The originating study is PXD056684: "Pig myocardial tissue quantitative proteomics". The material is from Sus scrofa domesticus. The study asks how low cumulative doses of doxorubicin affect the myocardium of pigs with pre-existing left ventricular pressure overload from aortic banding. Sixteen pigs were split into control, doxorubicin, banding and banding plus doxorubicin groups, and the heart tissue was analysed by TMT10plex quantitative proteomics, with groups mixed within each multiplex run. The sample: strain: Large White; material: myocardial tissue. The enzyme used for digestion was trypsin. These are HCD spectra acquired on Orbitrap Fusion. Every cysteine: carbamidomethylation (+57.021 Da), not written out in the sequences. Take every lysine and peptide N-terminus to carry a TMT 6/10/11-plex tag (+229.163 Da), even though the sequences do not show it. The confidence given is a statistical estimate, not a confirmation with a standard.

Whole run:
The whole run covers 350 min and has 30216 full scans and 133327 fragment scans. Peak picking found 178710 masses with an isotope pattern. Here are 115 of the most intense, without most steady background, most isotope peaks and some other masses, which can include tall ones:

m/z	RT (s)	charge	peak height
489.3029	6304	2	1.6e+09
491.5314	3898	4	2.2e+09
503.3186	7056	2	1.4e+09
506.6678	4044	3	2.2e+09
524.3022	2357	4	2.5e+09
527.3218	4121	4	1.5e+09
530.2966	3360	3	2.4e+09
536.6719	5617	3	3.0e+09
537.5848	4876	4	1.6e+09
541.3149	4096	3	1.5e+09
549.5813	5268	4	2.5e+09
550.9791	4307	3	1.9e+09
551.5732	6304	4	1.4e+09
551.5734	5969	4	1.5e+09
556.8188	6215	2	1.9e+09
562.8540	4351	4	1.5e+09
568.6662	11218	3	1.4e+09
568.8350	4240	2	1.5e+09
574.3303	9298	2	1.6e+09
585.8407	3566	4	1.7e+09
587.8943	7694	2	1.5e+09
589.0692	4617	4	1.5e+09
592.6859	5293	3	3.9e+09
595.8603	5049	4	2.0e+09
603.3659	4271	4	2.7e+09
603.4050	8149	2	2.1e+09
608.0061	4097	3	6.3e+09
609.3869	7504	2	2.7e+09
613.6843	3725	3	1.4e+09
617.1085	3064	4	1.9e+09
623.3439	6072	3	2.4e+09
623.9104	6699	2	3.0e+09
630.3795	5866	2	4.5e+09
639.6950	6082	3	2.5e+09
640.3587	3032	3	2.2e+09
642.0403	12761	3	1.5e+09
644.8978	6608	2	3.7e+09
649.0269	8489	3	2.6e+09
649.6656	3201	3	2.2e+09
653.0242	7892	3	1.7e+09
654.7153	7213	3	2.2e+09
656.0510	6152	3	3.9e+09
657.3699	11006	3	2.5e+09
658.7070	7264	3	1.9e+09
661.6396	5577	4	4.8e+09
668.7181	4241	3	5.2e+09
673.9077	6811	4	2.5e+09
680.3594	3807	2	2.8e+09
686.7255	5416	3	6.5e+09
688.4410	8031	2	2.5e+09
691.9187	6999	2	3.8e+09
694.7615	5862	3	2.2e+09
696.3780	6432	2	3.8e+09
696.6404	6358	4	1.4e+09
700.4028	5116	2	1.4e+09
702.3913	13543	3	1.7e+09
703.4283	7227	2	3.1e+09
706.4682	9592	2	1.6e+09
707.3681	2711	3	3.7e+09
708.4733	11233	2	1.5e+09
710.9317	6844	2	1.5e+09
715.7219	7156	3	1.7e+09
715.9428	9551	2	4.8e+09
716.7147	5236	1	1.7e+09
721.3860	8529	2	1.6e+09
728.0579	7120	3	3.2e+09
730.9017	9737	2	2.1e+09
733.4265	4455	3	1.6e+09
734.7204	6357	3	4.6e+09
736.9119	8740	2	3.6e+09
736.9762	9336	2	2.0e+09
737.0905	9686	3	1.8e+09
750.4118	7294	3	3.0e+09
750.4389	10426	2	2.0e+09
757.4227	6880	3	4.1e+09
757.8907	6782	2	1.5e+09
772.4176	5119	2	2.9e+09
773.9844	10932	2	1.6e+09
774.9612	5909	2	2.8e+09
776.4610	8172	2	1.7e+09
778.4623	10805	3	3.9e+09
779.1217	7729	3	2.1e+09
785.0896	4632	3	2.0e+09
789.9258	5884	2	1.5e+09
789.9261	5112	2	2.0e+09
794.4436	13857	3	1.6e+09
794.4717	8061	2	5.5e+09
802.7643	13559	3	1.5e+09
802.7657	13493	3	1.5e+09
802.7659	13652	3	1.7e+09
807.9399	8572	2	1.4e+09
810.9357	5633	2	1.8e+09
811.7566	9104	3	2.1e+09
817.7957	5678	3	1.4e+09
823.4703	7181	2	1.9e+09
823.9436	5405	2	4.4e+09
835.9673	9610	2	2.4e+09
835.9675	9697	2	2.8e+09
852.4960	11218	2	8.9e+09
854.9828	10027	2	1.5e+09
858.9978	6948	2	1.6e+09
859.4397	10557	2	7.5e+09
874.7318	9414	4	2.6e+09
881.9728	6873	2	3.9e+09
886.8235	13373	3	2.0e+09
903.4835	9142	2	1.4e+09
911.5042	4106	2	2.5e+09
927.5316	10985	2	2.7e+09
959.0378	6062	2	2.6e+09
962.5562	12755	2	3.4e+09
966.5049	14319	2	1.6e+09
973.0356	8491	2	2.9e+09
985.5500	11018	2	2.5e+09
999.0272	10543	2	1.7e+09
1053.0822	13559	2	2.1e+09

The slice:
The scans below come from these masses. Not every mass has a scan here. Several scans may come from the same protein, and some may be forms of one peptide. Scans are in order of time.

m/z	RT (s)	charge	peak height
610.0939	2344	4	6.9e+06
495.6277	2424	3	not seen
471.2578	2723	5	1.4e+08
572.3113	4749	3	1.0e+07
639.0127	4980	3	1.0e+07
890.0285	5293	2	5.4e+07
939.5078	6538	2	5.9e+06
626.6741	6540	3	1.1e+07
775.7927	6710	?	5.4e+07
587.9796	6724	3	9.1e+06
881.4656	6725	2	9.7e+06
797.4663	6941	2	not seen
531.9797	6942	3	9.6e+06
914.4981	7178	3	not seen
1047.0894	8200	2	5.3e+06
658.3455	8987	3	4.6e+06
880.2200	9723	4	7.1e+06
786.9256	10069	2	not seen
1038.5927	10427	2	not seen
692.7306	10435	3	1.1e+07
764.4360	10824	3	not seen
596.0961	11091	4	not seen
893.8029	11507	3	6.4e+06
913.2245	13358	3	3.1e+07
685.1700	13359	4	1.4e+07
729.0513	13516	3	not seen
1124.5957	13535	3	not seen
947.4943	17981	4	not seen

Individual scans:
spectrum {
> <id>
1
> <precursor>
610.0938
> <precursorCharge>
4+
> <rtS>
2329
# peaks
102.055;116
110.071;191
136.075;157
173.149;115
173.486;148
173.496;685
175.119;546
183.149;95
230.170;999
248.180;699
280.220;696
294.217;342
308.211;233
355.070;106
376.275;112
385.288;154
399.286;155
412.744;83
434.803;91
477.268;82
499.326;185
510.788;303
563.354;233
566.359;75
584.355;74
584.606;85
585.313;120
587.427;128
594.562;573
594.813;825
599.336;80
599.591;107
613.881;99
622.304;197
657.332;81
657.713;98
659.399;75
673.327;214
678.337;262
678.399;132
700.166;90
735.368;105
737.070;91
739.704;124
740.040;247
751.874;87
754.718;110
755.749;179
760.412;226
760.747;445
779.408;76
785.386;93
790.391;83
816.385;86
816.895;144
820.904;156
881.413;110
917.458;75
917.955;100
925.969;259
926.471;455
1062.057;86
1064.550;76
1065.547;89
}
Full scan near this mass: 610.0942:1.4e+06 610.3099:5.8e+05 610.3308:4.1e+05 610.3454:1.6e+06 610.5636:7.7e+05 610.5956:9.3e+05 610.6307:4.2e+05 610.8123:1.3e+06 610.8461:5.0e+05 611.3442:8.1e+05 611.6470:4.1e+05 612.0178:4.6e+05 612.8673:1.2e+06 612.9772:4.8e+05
Sequence: KPLAEQTEEEKYER - 99%
Assigned peaks: [(102.06, "Imm-E"), (136.08, "Imm-Y"), (175.12, "y1"), (230.17, "intact tag"), (294.22, "b1++"), (399.29, "b3++"), (412.74, "y4++"), (434.80, "b4++"), (477.27, "y5++"), (499.33, "b5++"), (563.35, "b6++"), (587.43, "b1"), (613.88, "b7++"), (657.71, "b11+++"), (678.40, "b8++"), (779.41, "internal-EEKY"), (785.39, "y10++"), (820.90, "y11++"), (917.46, "y13-NH3++"), (917.96, "y13-NH3++ isotope"), (925.97, "y13++"), (926.47, "y13++ isotope"), (1064.55, "y6-H2O"), (1065.55, "y6-NH3")]

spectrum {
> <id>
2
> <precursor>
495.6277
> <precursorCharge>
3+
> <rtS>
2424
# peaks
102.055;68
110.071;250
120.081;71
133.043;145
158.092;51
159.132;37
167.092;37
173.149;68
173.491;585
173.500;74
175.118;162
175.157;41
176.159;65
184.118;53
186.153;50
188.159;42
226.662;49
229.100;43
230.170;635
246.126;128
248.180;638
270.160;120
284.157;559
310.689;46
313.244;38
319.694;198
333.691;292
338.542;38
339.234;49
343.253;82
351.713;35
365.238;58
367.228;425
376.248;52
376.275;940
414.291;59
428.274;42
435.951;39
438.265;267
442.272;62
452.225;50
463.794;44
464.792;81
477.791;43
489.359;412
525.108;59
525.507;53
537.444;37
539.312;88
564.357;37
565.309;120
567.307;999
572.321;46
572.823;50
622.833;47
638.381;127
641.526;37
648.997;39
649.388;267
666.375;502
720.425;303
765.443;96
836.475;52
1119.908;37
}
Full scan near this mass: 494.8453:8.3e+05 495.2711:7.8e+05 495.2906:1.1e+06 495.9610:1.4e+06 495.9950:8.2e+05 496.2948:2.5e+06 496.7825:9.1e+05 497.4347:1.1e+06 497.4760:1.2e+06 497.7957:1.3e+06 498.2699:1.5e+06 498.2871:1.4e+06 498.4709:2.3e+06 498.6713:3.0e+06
Sequence: HAEVVACIK - 99%
Assigned peaks: [(102.06, "Imm-E"), (110.07, "Imm-H"), (133.04, "Imm-C(cam)"), (184.12, "b1++"), (230.17, "intact tag"), (284.16, "b3++"), (333.69, "b4++"), (339.23, "a1"), (367.23, "b1"), (376.28, "y1"), (438.27, "b2"), (489.36, "y2"), (539.31, "a3"), (567.31, "b3"), (638.38, "a4"), (649.39, "y3"), (666.38, "b4"), (720.43, "y4"), (765.44, "b5"), (836.48, "b6")]

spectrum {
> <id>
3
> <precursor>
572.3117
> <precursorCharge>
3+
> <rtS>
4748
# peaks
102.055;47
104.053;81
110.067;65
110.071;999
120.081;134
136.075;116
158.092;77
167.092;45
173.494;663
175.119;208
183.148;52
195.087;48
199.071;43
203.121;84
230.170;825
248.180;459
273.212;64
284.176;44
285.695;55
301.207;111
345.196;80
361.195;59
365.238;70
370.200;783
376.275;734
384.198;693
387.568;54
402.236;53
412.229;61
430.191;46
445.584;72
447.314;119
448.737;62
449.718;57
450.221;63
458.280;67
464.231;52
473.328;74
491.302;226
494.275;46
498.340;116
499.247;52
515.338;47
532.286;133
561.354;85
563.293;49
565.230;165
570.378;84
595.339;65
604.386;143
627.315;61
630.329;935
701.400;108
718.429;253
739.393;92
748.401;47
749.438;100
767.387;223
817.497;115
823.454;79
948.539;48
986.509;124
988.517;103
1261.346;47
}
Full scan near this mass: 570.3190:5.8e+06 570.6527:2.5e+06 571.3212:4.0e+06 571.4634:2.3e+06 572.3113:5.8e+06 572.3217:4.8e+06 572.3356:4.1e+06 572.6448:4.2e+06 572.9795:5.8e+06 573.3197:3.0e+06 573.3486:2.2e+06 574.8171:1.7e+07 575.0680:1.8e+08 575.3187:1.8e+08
Sequence: DIDGHMVNLDK - 99%
Assigned peaks: [(104.05, "Imm-M"), (110.07, "Imm-H"), (167.09, "internal-GH-CO"), (195.09, "internal-GH"), (230.17, "intact tag"), (345.20, "b1"), (376.28, "y1"), (384.20, "b5++"), (449.72, "b6++"), (450.22, "b6++ isotope"), (458.28, "b2"), (491.30, "y2"), (499.25, "b7++"), (604.39, "y3"), (630.33, "b4"), (701.40, "y4-NH3"), (718.43, "y4"), (739.39, "a5"), (767.39, "b5"), (817.50, "y5"), (948.54, "y6")]

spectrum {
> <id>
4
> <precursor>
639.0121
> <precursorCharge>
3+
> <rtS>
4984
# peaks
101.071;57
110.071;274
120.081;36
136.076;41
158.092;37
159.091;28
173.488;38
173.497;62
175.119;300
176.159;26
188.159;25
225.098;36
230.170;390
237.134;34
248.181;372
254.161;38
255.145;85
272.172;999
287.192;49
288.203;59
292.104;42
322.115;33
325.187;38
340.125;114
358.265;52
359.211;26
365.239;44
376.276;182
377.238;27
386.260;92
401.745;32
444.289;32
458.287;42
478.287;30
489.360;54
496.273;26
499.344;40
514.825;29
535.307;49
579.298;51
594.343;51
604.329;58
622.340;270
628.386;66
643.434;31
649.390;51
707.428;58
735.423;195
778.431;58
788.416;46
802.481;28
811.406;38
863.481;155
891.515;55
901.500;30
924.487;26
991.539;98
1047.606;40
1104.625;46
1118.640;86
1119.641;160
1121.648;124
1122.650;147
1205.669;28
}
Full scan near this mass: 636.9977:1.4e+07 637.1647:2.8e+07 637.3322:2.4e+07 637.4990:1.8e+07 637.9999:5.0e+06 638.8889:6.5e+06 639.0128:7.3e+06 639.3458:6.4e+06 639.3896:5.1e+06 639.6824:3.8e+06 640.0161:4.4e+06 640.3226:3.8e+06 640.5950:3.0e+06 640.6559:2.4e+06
Sequence: FTGSIQQLTVHSDPR - 99%
Assigned peaks: [(101.07, "Imm-Q"), (110.07, "Imm-H"), (120.08, "Imm-F"), (158.09, "y1-NH3"), (175.12, "y1"), (225.10, "internal-HS"), (230.17, "intact tag"), (237.13, "internal-VH"), (254.16, "y2-H2O"), (255.15, "y2-NH3"), (272.17, "y2"), (322.12, "internal-HSD-H2O"), (340.13, "internal-HSD"), (377.24, "b1"), (478.29, "b2"), (535.31, "b3"), (594.34, "a4"), (604.33, "b4-H2O"), (622.34, "b4"), (707.43, "a5"), (735.42, "b5"), (811.41, "y7"), (863.48, "b6"), (924.49, "y8"), (991.54, "b7"), (1104.63, "b8"), (1205.67, "b9")]

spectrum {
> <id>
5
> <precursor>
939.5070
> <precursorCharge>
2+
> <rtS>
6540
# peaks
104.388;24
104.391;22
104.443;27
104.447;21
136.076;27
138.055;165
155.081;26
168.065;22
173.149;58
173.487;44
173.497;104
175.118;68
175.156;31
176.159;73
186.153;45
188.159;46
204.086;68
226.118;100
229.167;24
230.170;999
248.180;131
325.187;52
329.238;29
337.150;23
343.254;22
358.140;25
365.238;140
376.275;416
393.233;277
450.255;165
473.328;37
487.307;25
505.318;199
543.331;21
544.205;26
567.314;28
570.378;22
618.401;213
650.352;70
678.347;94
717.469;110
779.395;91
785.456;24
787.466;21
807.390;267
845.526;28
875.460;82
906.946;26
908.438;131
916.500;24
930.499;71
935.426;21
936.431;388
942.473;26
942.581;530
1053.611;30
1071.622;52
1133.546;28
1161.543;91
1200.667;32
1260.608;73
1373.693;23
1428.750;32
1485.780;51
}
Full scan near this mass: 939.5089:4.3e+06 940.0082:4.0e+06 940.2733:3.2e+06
Sequence: YGPMEEPQVIEK - 99%
Assigned peaks: [(136.08, "Imm-Y"), (155.08, "internal-GP"), (226.12, "internal-PQ"), (230.17, "intact tag"), (325.19, "internal-PQV"), (358.14, "internal-PME"), (365.24, "a1"), (376.28, "y1"), (393.23, "b1"), (450.26, "b2"), (487.31, "y2-H2O"), (505.32, "y2"), (567.31, "internal-PQVIE"), (618.40, "y3"), (650.35, "a4"), (678.35, "b4"), (717.47, "y4"), (779.40, "a5"), (807.39, "b5"), (845.53, "y5"), (908.44, "a6"), (930.50, "prec-H2O++"), (936.43, "b6"), (942.58, "y6"), (1053.61, "y7-H2O"), (1071.62, "y7"), (1133.55, "a8"), (1161.54, "b8"), (1200.67, "y8"), (1260.61, "b9"), (1373.69, "b10"), (1428.75, "y10"), (1485.78, "y11")]

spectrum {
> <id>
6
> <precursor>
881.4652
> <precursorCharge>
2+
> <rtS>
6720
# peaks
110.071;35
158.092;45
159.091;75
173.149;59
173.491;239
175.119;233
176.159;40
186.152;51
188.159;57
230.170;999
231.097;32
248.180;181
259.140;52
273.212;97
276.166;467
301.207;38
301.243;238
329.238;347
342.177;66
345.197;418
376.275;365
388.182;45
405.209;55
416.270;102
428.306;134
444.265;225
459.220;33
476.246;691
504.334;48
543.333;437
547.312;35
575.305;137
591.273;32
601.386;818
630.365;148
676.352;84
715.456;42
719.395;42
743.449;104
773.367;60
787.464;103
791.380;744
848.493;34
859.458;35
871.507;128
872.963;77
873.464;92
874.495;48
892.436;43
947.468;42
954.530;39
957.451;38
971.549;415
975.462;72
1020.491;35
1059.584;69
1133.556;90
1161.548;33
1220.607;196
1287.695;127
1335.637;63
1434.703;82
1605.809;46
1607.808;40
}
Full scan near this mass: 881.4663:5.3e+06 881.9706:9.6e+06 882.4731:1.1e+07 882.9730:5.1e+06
Sequence: DVMTDPSWPQK - 99%
Assigned peaks: [(159.09, "Imm-W"), (230.17, "intact tag"), (345.20, "b1"), (376.28, "y1"), (416.27, "a2"), (444.27, "b2"), (504.33, "y2"), (547.31, "a3"), (575.31, "b3"), (601.39, "y3"), (676.35, "b4"), (773.37, "b5-H2O"), (787.46, "y4"), (791.38, "b5"), (874.50, "y5"), (947.47, "a7"), (954.53, "y6-NH3"), (957.45, "b7-H2O"), (971.55, "y6"), (975.46, "b7"), (1133.56, "a8"), (1161.55, "b8")]
Likely also present: VVDSLQTSLDAETR, 2+, precursor 881.97. Ions: y1 175.12, y2 276.17, y3 405.21, b2 428.31, y4 476.25, b3 543.33, y5 591.27, b4 630.37, b5 743.45, b6 871.51, y8 892.44, y9 1020.49, b8 1059.58, y11 1220.61, b10 1287.70, y12 1335.64, y13 1434.70

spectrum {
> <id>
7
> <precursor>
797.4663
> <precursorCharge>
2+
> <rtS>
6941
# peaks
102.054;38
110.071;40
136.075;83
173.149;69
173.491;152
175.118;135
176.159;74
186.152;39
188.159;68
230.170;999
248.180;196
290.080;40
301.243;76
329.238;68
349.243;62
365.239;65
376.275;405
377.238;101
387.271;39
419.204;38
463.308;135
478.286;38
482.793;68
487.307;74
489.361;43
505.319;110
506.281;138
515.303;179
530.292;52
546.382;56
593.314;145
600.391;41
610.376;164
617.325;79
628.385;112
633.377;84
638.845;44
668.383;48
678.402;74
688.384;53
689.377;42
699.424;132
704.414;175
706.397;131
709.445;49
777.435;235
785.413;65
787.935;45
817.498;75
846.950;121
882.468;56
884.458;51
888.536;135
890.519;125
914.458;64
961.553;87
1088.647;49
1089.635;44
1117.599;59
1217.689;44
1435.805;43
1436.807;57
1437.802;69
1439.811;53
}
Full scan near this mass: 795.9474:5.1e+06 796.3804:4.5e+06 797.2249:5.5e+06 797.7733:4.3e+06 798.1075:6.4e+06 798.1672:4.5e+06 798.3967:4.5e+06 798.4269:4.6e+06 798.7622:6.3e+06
Sequence: FESIAIAQEK - 99%
Assigned peaks: [(102.05, "Imm-E"), (230.17, "intact tag"), (349.24, "a1"), (376.28, "y1"), (377.24, "b1"), (478.29, "a2"), (487.31, "y2-H2O"), (505.32, "y2"), (506.28, "b2"), (593.31, "b3"), (633.38, "y3"), (678.40, "a4"), (688.38, "b4-H2O"), (704.41, "y4"), (706.40, "b4"), (777.44, "b5"), (817.50, "y5"), (888.54, "y6"), (890.52, "b6"), (961.55, "b7"), (1088.65, "y8"), (1217.69, "y9")]

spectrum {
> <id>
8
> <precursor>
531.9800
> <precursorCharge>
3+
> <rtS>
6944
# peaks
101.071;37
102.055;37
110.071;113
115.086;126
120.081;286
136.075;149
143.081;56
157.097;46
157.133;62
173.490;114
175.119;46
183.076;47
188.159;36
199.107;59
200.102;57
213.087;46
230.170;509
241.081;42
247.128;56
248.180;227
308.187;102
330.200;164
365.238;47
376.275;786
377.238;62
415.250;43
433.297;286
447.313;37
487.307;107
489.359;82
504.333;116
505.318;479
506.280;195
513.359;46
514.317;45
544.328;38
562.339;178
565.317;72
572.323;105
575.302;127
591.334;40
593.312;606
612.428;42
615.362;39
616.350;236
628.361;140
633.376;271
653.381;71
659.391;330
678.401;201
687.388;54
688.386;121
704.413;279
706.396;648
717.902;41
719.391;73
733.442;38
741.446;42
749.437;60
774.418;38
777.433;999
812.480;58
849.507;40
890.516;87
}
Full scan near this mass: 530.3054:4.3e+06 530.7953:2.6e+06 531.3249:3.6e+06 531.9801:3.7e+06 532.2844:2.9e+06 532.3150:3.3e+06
The same neutral mass as scan 7, in a different charge state and at about the same time. Shared peaks include scan 7's b3, b4, b5, b6, y1, y2, y3 and y4.
Sequence: FESIAIAQEK - 99%
Assigned peaks: [(101.07, "Imm-Q"), (102.06, "Imm-E"), (120.08, "Imm-F"), (200.10, "internal-AQ"), (230.17, "intact tag"), (308.19, "y3-H2O++"), (376.28, "y1"), (377.24, "b1"), (487.31, "y2-H2O"), (505.32, "y2"), (506.28, "b2"), (565.32, "a3"), (575.30, "b3-H2O"), (593.31, "b3"), (615.36, "y3-H2O"), (616.35, "y3-NH3"), (633.38, "y3"), (678.40, "a4"), (687.39, "y4-NH3"), (688.39, "b4-H2O"), (704.41, "y4"), (706.40, "b4"), (749.44, "a5"), (777.43, "b5"), (890.52, "b6")]

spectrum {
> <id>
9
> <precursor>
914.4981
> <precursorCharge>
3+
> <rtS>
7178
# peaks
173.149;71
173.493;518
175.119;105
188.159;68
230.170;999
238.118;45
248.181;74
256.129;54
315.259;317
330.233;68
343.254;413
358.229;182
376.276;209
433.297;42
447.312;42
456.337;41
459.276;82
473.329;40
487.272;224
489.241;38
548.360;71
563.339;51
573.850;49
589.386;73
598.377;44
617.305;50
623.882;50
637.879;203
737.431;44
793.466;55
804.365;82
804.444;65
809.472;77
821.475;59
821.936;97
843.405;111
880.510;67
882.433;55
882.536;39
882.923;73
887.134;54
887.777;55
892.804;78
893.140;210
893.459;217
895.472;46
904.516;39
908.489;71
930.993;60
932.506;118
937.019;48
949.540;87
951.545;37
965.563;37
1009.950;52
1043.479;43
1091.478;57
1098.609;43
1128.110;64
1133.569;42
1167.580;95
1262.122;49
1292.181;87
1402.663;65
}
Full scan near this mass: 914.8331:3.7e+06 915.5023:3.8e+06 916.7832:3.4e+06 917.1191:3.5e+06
Sequence: QEPGSDAEIKEFAAGYNVK isolated at M+1 - 99%
Assigned peaks: [(230.17, "intact tag"), (330.23, "a1"), (358.23, "b1"), (376.28, "y1"), (459.28, "a2"), (487.27, "b2"), (589.39, "y3"), (809.47, "y5"), (821.94, "b11++"), (843.41, "b6"), (880.51, "y6"), (895.47, "b12++"), (908.49, "prec-NH3+++"), (930.99, "b13++"), (949.54, "y13++"), (951.55, "y7"), (1043.48, "b8"), (1098.61, "y8"), (1133.57, "b17++")]

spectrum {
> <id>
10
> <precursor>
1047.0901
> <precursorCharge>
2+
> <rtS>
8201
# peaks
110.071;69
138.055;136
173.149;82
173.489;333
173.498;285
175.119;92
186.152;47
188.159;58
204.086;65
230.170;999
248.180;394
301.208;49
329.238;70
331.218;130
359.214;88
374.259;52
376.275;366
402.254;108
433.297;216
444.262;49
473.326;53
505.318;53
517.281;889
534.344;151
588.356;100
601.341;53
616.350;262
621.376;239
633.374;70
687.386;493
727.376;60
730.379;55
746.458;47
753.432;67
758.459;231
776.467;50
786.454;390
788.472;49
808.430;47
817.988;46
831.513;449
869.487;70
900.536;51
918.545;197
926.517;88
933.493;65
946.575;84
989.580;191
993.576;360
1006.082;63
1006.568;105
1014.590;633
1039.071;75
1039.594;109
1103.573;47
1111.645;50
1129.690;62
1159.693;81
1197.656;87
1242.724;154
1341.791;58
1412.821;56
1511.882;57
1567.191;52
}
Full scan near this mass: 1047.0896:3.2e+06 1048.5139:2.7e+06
Sequence: TADVAVM[Oxidation]GLASPLSTGK isolated at M+1 - 99%
Assigned peaks: [(230.17, "intact tag"), (331.22, "b1"), (374.26, "a2"), (376.28, "y1"), (402.25, "b2"), (433.30, "y2"), (517.28, "b3"), (534.34, "y3"), (588.36, "a4"), (616.35, "b4"), (621.38, "y4"), (687.39, "b5"), (758.46, "a6"), (786.45, "b6"), (831.51, "y6"), (869.49, "b7-CH4SO"), (900.54, "y7-H2O"), (918.55, "y7"), (926.52, "b8-CH4SO"), (933.49, "b7"), (989.58, "y8"), (1014.59, "prec-CH4SO++"), (1039.59, "b9-CH4SO"), (1159.69, "y10"), (1242.72, "y11-CH4SO"), (1341.79, "y12-CH4SO"), (1412.82, "y13-CH4SO")]

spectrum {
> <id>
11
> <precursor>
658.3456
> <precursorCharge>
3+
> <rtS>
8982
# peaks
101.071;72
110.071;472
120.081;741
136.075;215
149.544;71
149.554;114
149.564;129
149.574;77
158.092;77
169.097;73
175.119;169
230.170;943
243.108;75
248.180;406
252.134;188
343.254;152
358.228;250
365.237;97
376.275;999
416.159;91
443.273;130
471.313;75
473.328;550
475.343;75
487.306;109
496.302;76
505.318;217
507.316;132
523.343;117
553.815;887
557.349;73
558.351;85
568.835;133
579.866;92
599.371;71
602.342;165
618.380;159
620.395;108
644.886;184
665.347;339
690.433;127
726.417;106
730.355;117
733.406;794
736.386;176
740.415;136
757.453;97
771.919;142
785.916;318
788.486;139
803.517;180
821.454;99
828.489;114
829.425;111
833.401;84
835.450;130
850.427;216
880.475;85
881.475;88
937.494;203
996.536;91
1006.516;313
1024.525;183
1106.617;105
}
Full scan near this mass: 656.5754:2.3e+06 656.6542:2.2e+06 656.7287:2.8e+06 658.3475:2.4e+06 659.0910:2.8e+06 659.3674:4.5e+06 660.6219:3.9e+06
Sequence: QFLDFGSVNACEK - 98%
Assigned peaks: [(101.07, "Imm-Q"), (120.08, "Imm-F"), (230.17, "intact tag"), (358.23, "b1"), (376.28, "y1"), (487.31, "y2-H2O"), (505.32, "y2"), (618.38, "b3"), (665.35, "y3"), (733.41, "b4"), (736.39, "y4"), (833.40, "y5-NH3"), (850.43, "y5"), (880.48, "b5"), (881.48, "b5 isotope"), (937.49, "b6"), (996.54, "a7"), (1006.52, "b7-H2O"), (1024.53, "b7")]

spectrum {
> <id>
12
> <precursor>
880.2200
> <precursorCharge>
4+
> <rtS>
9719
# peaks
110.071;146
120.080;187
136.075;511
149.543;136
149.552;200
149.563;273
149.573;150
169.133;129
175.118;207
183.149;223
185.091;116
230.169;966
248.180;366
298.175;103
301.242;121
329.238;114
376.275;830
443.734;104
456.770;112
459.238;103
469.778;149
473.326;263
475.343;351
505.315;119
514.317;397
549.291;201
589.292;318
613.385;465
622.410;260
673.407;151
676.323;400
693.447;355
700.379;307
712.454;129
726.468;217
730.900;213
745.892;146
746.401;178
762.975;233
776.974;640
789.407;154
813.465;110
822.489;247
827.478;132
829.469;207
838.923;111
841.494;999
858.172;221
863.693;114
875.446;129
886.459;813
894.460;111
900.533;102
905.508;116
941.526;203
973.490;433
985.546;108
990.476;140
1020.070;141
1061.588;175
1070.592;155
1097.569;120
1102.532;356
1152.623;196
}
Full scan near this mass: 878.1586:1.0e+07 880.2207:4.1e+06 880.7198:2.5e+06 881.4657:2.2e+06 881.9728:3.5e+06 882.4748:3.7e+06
Sequence: VGQVIDPVTGKPCAGTTYLESPISPESTR - 99%
Assigned peaks: [(136.08, "Imm-Y"), (175.12, "y1"), (185.09, "internal-SP"), (230.17, "intact tag"), (298.18, "internal-PVT"), (301.24, "a1"), (329.24, "b1"), (443.73, "y8++"), (514.32, "b3"), (589.29, "y5"), (613.39, "b4"), (676.32, "y6"), (712.45, "internal-PVTGK"), (726.47, "b5"), (776.97, "b11++"), (789.41, "y7"), (841.49, "b6"), (886.46, "y8"), (905.51, "b13++"), (973.49, "y9"), (1020.07, "b16++"), (1061.59, "b17-H2O++"), (1070.59, "b17++"), (1102.53, "y10")]

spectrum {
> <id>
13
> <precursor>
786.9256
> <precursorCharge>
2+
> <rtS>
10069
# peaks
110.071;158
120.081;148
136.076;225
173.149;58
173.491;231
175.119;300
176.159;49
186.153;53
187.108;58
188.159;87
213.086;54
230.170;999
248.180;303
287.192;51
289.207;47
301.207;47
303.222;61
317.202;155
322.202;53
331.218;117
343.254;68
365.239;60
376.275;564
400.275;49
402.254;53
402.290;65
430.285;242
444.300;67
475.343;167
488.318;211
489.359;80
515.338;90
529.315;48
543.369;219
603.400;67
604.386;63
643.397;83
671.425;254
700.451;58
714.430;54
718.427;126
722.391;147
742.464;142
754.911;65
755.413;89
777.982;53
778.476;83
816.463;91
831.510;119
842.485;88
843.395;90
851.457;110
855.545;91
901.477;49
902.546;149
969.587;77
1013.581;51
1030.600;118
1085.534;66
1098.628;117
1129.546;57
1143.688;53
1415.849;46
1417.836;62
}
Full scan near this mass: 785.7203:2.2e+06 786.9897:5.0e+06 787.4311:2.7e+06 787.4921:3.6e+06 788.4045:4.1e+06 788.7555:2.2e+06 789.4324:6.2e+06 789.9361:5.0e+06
Sequence: TIYDFTDTVIR - 99%
Assigned peaks: [(120.08, "Imm-F"), (136.08, "Imm-Y"), (175.12, "y1"), (230.17, "intact tag"), (303.22, "a1"), (331.22, "b1"), (444.30, "b2"), (488.32, "y4"), (722.39, "b4"), (851.46, "y7"), (1085.53, "b7"), (1129.55, "y9")]

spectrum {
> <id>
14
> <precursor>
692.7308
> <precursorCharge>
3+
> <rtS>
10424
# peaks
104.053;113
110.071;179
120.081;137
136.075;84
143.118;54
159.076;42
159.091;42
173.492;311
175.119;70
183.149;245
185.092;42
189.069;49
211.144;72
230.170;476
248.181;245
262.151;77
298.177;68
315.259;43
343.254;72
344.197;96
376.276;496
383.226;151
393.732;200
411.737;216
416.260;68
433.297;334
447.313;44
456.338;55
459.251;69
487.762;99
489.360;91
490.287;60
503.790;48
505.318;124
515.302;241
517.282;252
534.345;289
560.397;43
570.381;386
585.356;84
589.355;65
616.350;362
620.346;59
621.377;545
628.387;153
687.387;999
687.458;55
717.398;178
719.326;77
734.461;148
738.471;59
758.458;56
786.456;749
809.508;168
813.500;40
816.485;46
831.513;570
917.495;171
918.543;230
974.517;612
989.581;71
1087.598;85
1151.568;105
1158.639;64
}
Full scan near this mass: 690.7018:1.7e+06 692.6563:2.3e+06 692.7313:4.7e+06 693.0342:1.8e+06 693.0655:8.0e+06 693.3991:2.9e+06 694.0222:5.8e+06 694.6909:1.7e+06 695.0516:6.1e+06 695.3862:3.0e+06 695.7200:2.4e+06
Sequence: TADVAVMGLASPLSTGK - 99%
Assigned peaks: [(104.05, "Imm-M"), (159.08, "internal-AS"), (183.15, "internal-PL-CO"), (185.09, "internal-SP"), (189.07, "internal-MG"), (211.14, "internal-PL"), (230.17, "intact tag"), (298.18, "internal-SPL"), (376.28, "y1"), (416.26, "y6++"), (433.30, "y2"), (517.28, "b3"), (534.35, "y3"), (616.35, "b4"), (621.38, "y4"), (687.39, "b5"), (734.46, "y5"), (758.46, "a6"), (786.46, "b6"), (813.50, "y6-H2O"), (831.51, "y6"), (917.50, "b7"), (918.54, "y7"), (974.52, "b8"), (989.58, "y8"), (1087.60, "b9"), (1158.64, "b10")]

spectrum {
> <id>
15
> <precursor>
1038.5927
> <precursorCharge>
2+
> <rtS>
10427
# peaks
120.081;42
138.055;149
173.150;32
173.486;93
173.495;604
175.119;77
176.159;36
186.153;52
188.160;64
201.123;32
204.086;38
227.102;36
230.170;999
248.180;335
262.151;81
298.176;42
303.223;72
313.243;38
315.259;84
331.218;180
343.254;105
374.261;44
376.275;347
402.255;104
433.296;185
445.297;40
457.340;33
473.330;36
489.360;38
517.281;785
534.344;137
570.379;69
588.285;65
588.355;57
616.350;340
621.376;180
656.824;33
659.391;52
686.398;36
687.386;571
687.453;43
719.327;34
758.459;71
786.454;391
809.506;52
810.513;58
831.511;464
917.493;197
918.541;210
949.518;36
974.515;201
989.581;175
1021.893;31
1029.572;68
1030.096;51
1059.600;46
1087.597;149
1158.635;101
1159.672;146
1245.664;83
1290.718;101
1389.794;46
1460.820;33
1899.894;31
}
Same neutral mass as scan 14, at another charge and at about the same time. Shared peaks include scan 14's b10, y1, y2, y3, y4, y6, y7 and y8.
Sequence: TADVAVMGLASPLSTGK - 99%
Assigned peaks: [(201.12, "internal-LS"), (230.17, "intact tag"), (298.18, "internal-SPL"), (303.22, "a1"), (331.22, "b1"), (374.26, "a2"), (376.28, "y1"), (402.26, "b2"), (433.30, "y2"), (517.28, "b3"), (534.34, "y3"), (588.36, "a4"), (616.35, "b4"), (621.38, "y4"), (659.39, "a5"), (686.40, "y12-H2O++"), (687.39, "b5"), (758.46, "a6"), (786.45, "b6"), (831.51, "y6"), (917.49, "b7"), (918.54, "y7"), (974.52, "b8"), (989.58, "y8"), (1059.60, "a9"), (1087.60, "b9"), (1158.64, "b10"), (1245.66, "b11"), (1290.72, "y11"), (1389.79, "y12"), (1460.82, "y13")]

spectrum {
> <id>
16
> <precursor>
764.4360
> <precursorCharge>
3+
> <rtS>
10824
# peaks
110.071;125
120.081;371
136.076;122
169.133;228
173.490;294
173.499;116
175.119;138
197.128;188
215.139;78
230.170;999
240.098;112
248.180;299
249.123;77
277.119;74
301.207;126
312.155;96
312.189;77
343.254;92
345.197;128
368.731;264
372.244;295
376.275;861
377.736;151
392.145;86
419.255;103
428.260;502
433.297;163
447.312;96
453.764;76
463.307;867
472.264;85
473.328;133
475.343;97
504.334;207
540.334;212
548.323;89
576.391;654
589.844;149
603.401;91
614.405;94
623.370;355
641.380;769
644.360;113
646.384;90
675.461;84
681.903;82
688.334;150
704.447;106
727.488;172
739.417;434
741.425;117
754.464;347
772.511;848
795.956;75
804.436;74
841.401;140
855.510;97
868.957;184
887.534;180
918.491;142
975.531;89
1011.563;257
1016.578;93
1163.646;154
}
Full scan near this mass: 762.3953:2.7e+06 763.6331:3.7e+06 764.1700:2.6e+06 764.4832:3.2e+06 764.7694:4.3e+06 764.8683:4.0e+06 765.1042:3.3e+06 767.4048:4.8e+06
Sequence: AAPATITSSVFEDPVISK - 99%
Assigned peaks: [(120.08, "Imm-F"), (169.13, "internal-PV-CO"), (197.13, "internal-PV"), (215.14, "internal-TI"), (230.17, "intact tag"), (249.12, "internal-FE-CO"), (277.12, "internal-FE"), (301.21, "b1"), (312.16, "internal-DPV"), (372.24, "b2"), (376.28, "y1"), (392.15, "internal-FED"), (463.31, "y2"), (540.33, "b4"), (576.39, "y3"), (623.37, "b5-H2O"), (641.38, "b5"), (675.46, "y4"), (754.46, "b6"), (772.51, "y5"), (855.51, "b7"), (887.53, "y6"), (1011.56, "b9-H2O"), (1016.58, "y7"), (1163.65, "y8")]

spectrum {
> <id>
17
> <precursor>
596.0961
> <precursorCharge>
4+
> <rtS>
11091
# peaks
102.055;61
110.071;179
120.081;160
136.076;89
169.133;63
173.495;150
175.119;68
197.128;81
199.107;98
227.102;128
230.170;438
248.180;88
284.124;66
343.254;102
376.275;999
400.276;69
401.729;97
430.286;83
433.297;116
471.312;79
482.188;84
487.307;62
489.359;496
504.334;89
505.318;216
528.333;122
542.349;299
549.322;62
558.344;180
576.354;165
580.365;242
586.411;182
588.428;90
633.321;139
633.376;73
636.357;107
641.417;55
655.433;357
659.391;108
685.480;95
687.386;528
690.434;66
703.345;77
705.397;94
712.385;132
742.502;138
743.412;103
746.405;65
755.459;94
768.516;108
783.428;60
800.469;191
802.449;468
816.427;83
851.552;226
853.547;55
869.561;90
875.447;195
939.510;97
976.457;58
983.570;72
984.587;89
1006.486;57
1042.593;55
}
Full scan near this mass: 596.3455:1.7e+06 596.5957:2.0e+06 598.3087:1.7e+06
Sequence: LSQELLEAFHNQGPVIK - 99%
Assigned peaks: [(102.06, "Imm-E"), (110.07, "Imm-H"), (120.08, "Imm-F"), (230.17, "intact tag"), (343.25, "b1"), (376.28, "y1"), (430.29, "b2"), (489.36, "y2"), (558.34, "b3"), (588.43, "y3"), (659.39, "a4"), (685.48, "y4"), (687.39, "b4"), (742.50, "y5"), (800.47, "b5"), (1042.59, "b7")]
Likely also present: NTGMIEMFMEK, 3+, precursor 596.97. Ions: y2 505.32, b4 633.32, y3 636.36, b5 746.41, y4 783.43, b6 875.45, b7 1006.49

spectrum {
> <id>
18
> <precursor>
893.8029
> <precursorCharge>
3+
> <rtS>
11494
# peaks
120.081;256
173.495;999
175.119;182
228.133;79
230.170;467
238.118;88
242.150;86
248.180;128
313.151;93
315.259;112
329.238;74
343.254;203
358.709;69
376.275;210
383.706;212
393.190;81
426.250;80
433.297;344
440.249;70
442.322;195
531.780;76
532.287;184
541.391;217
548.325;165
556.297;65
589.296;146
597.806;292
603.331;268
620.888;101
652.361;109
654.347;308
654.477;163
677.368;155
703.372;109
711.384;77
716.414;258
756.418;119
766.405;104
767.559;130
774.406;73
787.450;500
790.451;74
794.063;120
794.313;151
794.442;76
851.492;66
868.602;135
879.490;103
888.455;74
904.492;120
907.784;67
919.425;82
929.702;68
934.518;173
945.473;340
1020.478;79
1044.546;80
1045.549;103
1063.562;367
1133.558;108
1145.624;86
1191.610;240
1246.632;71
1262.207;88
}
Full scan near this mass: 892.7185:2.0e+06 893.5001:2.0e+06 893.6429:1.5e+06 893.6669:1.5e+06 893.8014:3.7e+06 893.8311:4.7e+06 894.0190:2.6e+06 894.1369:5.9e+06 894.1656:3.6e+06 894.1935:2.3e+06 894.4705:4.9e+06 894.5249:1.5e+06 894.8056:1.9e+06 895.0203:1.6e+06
Sequence: SSQALAFEPSAGIFVGNAGATGLER - 99%
Assigned peaks: [(120.08, "Imm-F"), (175.12, "y1"), (230.17, "intact tag"), (242.15, "internal-AGI"), (313.15, "internal-PSAG"), (532.29, "b3"), (603.33, "b4"), (703.37, "y7"), (716.41, "b5"), (774.41, "y8"), (787.45, "b6"), (888.46, "y9"), (934.52, "b7"), (945.47, "y10"), (1044.55, "y11"), (1045.55, "b8-H2O"), (1063.56, "b8"), (1191.61, "y12")]

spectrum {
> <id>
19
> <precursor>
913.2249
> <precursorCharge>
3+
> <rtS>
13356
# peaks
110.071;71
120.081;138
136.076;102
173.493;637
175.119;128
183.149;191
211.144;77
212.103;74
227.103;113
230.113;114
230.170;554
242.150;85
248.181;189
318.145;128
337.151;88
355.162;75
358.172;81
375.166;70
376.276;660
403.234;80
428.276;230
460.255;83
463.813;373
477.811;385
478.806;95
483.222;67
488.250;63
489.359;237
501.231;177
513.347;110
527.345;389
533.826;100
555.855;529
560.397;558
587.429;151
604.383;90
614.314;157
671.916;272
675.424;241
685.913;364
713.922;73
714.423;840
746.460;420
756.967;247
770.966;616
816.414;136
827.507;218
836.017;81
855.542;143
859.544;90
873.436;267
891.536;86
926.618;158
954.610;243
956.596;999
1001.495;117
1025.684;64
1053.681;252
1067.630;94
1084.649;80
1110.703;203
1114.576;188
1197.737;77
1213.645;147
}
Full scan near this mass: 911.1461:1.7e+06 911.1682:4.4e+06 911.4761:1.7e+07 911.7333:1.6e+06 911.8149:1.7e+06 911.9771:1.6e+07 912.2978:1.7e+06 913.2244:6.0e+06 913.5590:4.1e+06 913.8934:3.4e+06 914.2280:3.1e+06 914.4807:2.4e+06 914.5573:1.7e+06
Sequence: KGPNVVGPYGLLQPIADALK - 99%
Assigned peaks: [(136.08, "Imm-Y"), (183.15, "internal-PI-CO"), (211.14, "internal-PI"), (212.10, "internal-PN"), (230.17, "intact tag"), (242.15, "internal-LQ"), (318.15, "internal-GPY"), (375.17, "internal-GPYG"), (376.28, "y1"), (428.28, "b4++"), (477.81, "b5++"), (478.81, "y7++"), (489.36, "y2"), (527.35, "b6++"), (533.83, "y8-H2O++"), (555.86, "b7++"), (560.40, "y3"), (587.43, "b1"), (604.38, "b8++"), (675.42, "y4"), (685.91, "b9++"), (714.42, "b10++"), (746.46, "y5"), (770.97, "b11++"), (827.51, "b12++"), (855.54, "b4"), (859.54, "y6"), (891.54, "b13++"), (926.62, "a5"), (954.61, "b5"), (956.60, "y7"), (1025.68, "a6"), (1053.68, "b6"), (1067.63, "y8-NH3"), (1084.65, "y8"), (1110.70, "b7"), (1197.74, "y9")]

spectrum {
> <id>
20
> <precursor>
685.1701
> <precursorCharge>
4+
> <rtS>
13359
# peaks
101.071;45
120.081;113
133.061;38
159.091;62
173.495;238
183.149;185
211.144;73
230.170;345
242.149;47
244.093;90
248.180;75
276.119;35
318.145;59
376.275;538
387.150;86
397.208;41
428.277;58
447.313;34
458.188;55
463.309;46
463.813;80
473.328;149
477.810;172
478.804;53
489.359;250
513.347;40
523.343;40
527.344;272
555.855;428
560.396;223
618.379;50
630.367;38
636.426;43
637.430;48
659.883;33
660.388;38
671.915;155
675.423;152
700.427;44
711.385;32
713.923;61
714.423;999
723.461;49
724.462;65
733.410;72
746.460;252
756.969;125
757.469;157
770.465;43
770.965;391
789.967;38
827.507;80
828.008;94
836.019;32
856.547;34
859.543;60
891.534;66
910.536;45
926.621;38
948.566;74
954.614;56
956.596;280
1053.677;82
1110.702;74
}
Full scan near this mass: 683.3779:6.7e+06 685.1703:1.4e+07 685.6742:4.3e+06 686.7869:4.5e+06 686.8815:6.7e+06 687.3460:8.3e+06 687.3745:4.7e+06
Same neutral mass as scan 19, in a different charge state and at about the same time. The peaks in common include scan 19's y1, y2, y3, y4, y5, y6, y7 and y7++.
Sequence: KGPNVVGPYGLLQPIADALK - 99%
Assigned peaks: [(101.07, "Imm-Q"), (183.15, "internal-PI-CO"), (211.14, "internal-PI"), (230.17, "intact tag"), (242.15, "internal-LQ"), (318.15, "internal-GPY"), (376.28, "y1"), (397.21, "internal-PIAD"), (428.28, "b4++"), (477.81, "b5++"), (478.80, "y7++"), (489.36, "y2"), (527.34, "b6++"), (555.86, "b7++"), (560.40, "y3"), (675.42, "y4"), (714.42, "b10++"), (746.46, "y5"), (770.97, "b11++"), (827.51, "b12++"), (828.01, "b12++ isotope"), (859.54, "y6"), (891.53, "b13++"), (926.62, "a5"), (954.61, "b5"), (956.60, "y7"), (1053.68, "b6"), (1110.70, "b7")]

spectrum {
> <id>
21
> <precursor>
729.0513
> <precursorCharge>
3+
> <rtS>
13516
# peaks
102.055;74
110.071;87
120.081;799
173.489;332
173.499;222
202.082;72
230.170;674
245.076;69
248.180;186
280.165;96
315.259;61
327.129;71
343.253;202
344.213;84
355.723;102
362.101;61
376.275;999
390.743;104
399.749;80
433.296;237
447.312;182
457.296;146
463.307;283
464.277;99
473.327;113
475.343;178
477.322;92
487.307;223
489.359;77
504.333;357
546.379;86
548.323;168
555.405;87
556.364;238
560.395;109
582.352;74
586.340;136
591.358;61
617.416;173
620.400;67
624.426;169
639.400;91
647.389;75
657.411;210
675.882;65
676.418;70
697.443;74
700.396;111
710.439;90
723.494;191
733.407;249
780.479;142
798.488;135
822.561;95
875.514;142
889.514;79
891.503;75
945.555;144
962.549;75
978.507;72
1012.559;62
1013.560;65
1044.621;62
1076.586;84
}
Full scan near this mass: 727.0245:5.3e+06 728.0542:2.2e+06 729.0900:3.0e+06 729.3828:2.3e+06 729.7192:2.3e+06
Sequence: NLVTAFSNMDDMLQK - 99%
Assigned peaks: [(120.08, "Imm-F"), (230.17, "intact tag"), (344.21, "b1"), (362.10, "internal-MDD"), (376.28, "y1"), (457.30, "b2"), (487.31, "y2-NH3"), (504.33, "y2"), (556.36, "b3"), (617.42, "y3"), (639.40, "b4-H2O"), (657.41, "b4"), (710.44, "b5-H2O"), (875.51, "b6"), (962.55, "b7"), (978.51, "y6"), (1076.59, "b8")]

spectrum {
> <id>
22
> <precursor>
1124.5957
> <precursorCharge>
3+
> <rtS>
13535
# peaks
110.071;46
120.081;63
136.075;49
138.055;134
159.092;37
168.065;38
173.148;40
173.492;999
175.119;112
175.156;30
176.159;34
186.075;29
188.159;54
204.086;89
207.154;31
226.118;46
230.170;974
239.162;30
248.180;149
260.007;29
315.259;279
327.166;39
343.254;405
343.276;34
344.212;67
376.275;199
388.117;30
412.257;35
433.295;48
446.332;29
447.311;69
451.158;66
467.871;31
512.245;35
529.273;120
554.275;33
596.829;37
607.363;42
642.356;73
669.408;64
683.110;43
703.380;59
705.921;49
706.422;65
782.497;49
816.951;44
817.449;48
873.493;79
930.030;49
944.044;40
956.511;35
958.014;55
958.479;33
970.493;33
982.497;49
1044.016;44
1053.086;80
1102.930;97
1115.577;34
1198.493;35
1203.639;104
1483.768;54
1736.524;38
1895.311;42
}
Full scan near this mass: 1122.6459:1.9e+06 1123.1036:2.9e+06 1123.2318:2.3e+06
Sequence: no confident match

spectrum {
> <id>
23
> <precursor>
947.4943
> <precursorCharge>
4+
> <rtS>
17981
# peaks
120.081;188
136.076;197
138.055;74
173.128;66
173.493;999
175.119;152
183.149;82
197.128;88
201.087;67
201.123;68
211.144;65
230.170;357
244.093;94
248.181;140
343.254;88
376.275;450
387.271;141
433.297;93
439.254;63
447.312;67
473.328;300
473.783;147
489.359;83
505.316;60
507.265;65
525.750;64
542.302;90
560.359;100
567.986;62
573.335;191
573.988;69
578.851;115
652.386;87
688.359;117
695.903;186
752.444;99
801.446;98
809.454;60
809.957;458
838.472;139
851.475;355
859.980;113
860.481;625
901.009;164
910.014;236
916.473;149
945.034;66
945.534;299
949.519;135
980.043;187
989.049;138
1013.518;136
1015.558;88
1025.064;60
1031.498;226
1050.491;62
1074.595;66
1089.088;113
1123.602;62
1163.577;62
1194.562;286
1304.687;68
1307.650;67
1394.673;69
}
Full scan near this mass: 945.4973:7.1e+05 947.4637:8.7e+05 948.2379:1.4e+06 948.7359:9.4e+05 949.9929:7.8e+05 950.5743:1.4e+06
Sequence: YEPSTNELINEELGIAYPIIDGIPNM[Oxidation]IPQAAR - 60%
Assigned peaks: [(136.08, "Imm-Y"), (175.12, "y1"), (230.17, "intact tag"), (507.27, "y9++"), (542.30, "y5"), (916.47, "y8"), (949.52, "y9-CH4SO"), (1013.52, "y9"), (1050.49, "b7"), (1163.58, "b8")]
Likely also present: TEEKPIFSLDTVASAESMSIYDDIDADVLR, 4+, precursor 947.99. Ions: y3 387.27, y5 573.34, y6 688.36, y7 801.45, y9 1031.50, y10 1194.56, y11 1307.65, y12 1394.67

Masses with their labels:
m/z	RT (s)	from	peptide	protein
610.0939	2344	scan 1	KPLAEQTEEEKYER	MRPS7
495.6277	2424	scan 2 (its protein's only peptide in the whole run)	HAEVVACIK	NHERF2 (rests on one peptide)
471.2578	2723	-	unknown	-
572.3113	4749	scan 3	DIDGHMVNLDK	GPX4
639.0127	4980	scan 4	FTGSIQQLTVHSDPR	Collagen alpha-1(XV) chain (A0A480RME8)
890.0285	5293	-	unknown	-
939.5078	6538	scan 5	YGPMEEPQVIEK	GPX4
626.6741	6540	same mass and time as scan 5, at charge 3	YGPMEEPQVIEK	GPX4
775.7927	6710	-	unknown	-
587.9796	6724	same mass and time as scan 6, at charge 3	DVMTDPSWPQK	Collagen alpha-1(XV) chain (A0A480RME8)
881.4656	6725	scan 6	DVMTDPSWPQK	Collagen alpha-1(XV) chain (A0A480RME8)
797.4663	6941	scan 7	FESIAIAQEK	Transmembrane protein 65 (A0A8D0ZB90)
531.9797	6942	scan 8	FESIAIAQEK	Transmembrane protein 65 (A0A8D0ZB90)
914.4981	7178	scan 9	QEPGSDAEIKEFAAGYNVK isolated at M+1	GPX4
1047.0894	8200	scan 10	TADVAVM[Oxidation]GLASPLSTGK isolated at M+1	Collagen alpha-1(XV) chain (A0A480RME8)
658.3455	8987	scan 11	QFLDFGSVNACEK	Protein-serine/threonine kinase (A0A8D0RAQ8)
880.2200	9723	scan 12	VGQVIDPVTGKPCAGTTYLESPISPESTR	Small ribosomal subunit protein uS17m (A0A4X1T3C0)
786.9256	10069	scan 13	TIYDFTDTVIR	Protein-serine/threonine kinase (A0A8D0RAQ8)
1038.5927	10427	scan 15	TADVAVMGLASPLSTGK	Collagen alpha-1(XV) chain (A0A480RME8)
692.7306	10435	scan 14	TADVAVMGLASPLSTGK	Collagen alpha-1(XV) chain (A0A480RME8)
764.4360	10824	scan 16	AAPATITSSVFEDPVISK	MRPS7
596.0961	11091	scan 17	LSQELLEAFHNQGPVIK	MRPS7
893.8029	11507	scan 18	SSQALAFEPSAGIFVGNAGATGLER	Collagen alpha-1(XV) chain (A0A480RME8)
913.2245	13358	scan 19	KGPNVVGPYGLLQPIADALK	MT-ND1
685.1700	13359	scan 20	KGPNVVGPYGLLQPIADALK	MT-ND1
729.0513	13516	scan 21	NLVTAFSNMDDMLQK	Collagen alpha-1(XV) chain (A0A480RME8)
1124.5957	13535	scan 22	unknown	-
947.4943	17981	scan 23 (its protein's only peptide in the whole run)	YEPSTNELINEELGIAYPIIDGIPNM[Oxidation]IPQAAR (uncertain)	Protein preY, mitochondrial (A0A480U358), if the peptide is right (rests on one peptide)

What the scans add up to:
- Scans 1, 16 and 17: 3 peptides of Small ribosomal subunit protein uS7m (MRPS7, A0A8D1TS65). These scans cover residues 53-66, 76-93 and 205-221 of its 242 residues.
- Scans 3, 5 and 9: 3 peptides of Phospholipid hydroperoxide glutathione peroxidase (GPX4, P36968). These scans cover residues 48-58, 108-126 and 180-191 of its 197 residues.
- Scans 4, 6, 10, 14, 15, 18 and 21: 5 peptides of Collagen alpha-1(XV) chain (A0A480RME8). These scans cover residues 189-228, 1111-1125, 1289-1299 and 1322-1338 of its 1366 residues.
- Scans 11 and 13: 2 peptides of Protein-serine/threonine kinase (A0A8D0RAQ8). These scans cover residues 63-75 and 136-146 of its 401 residues.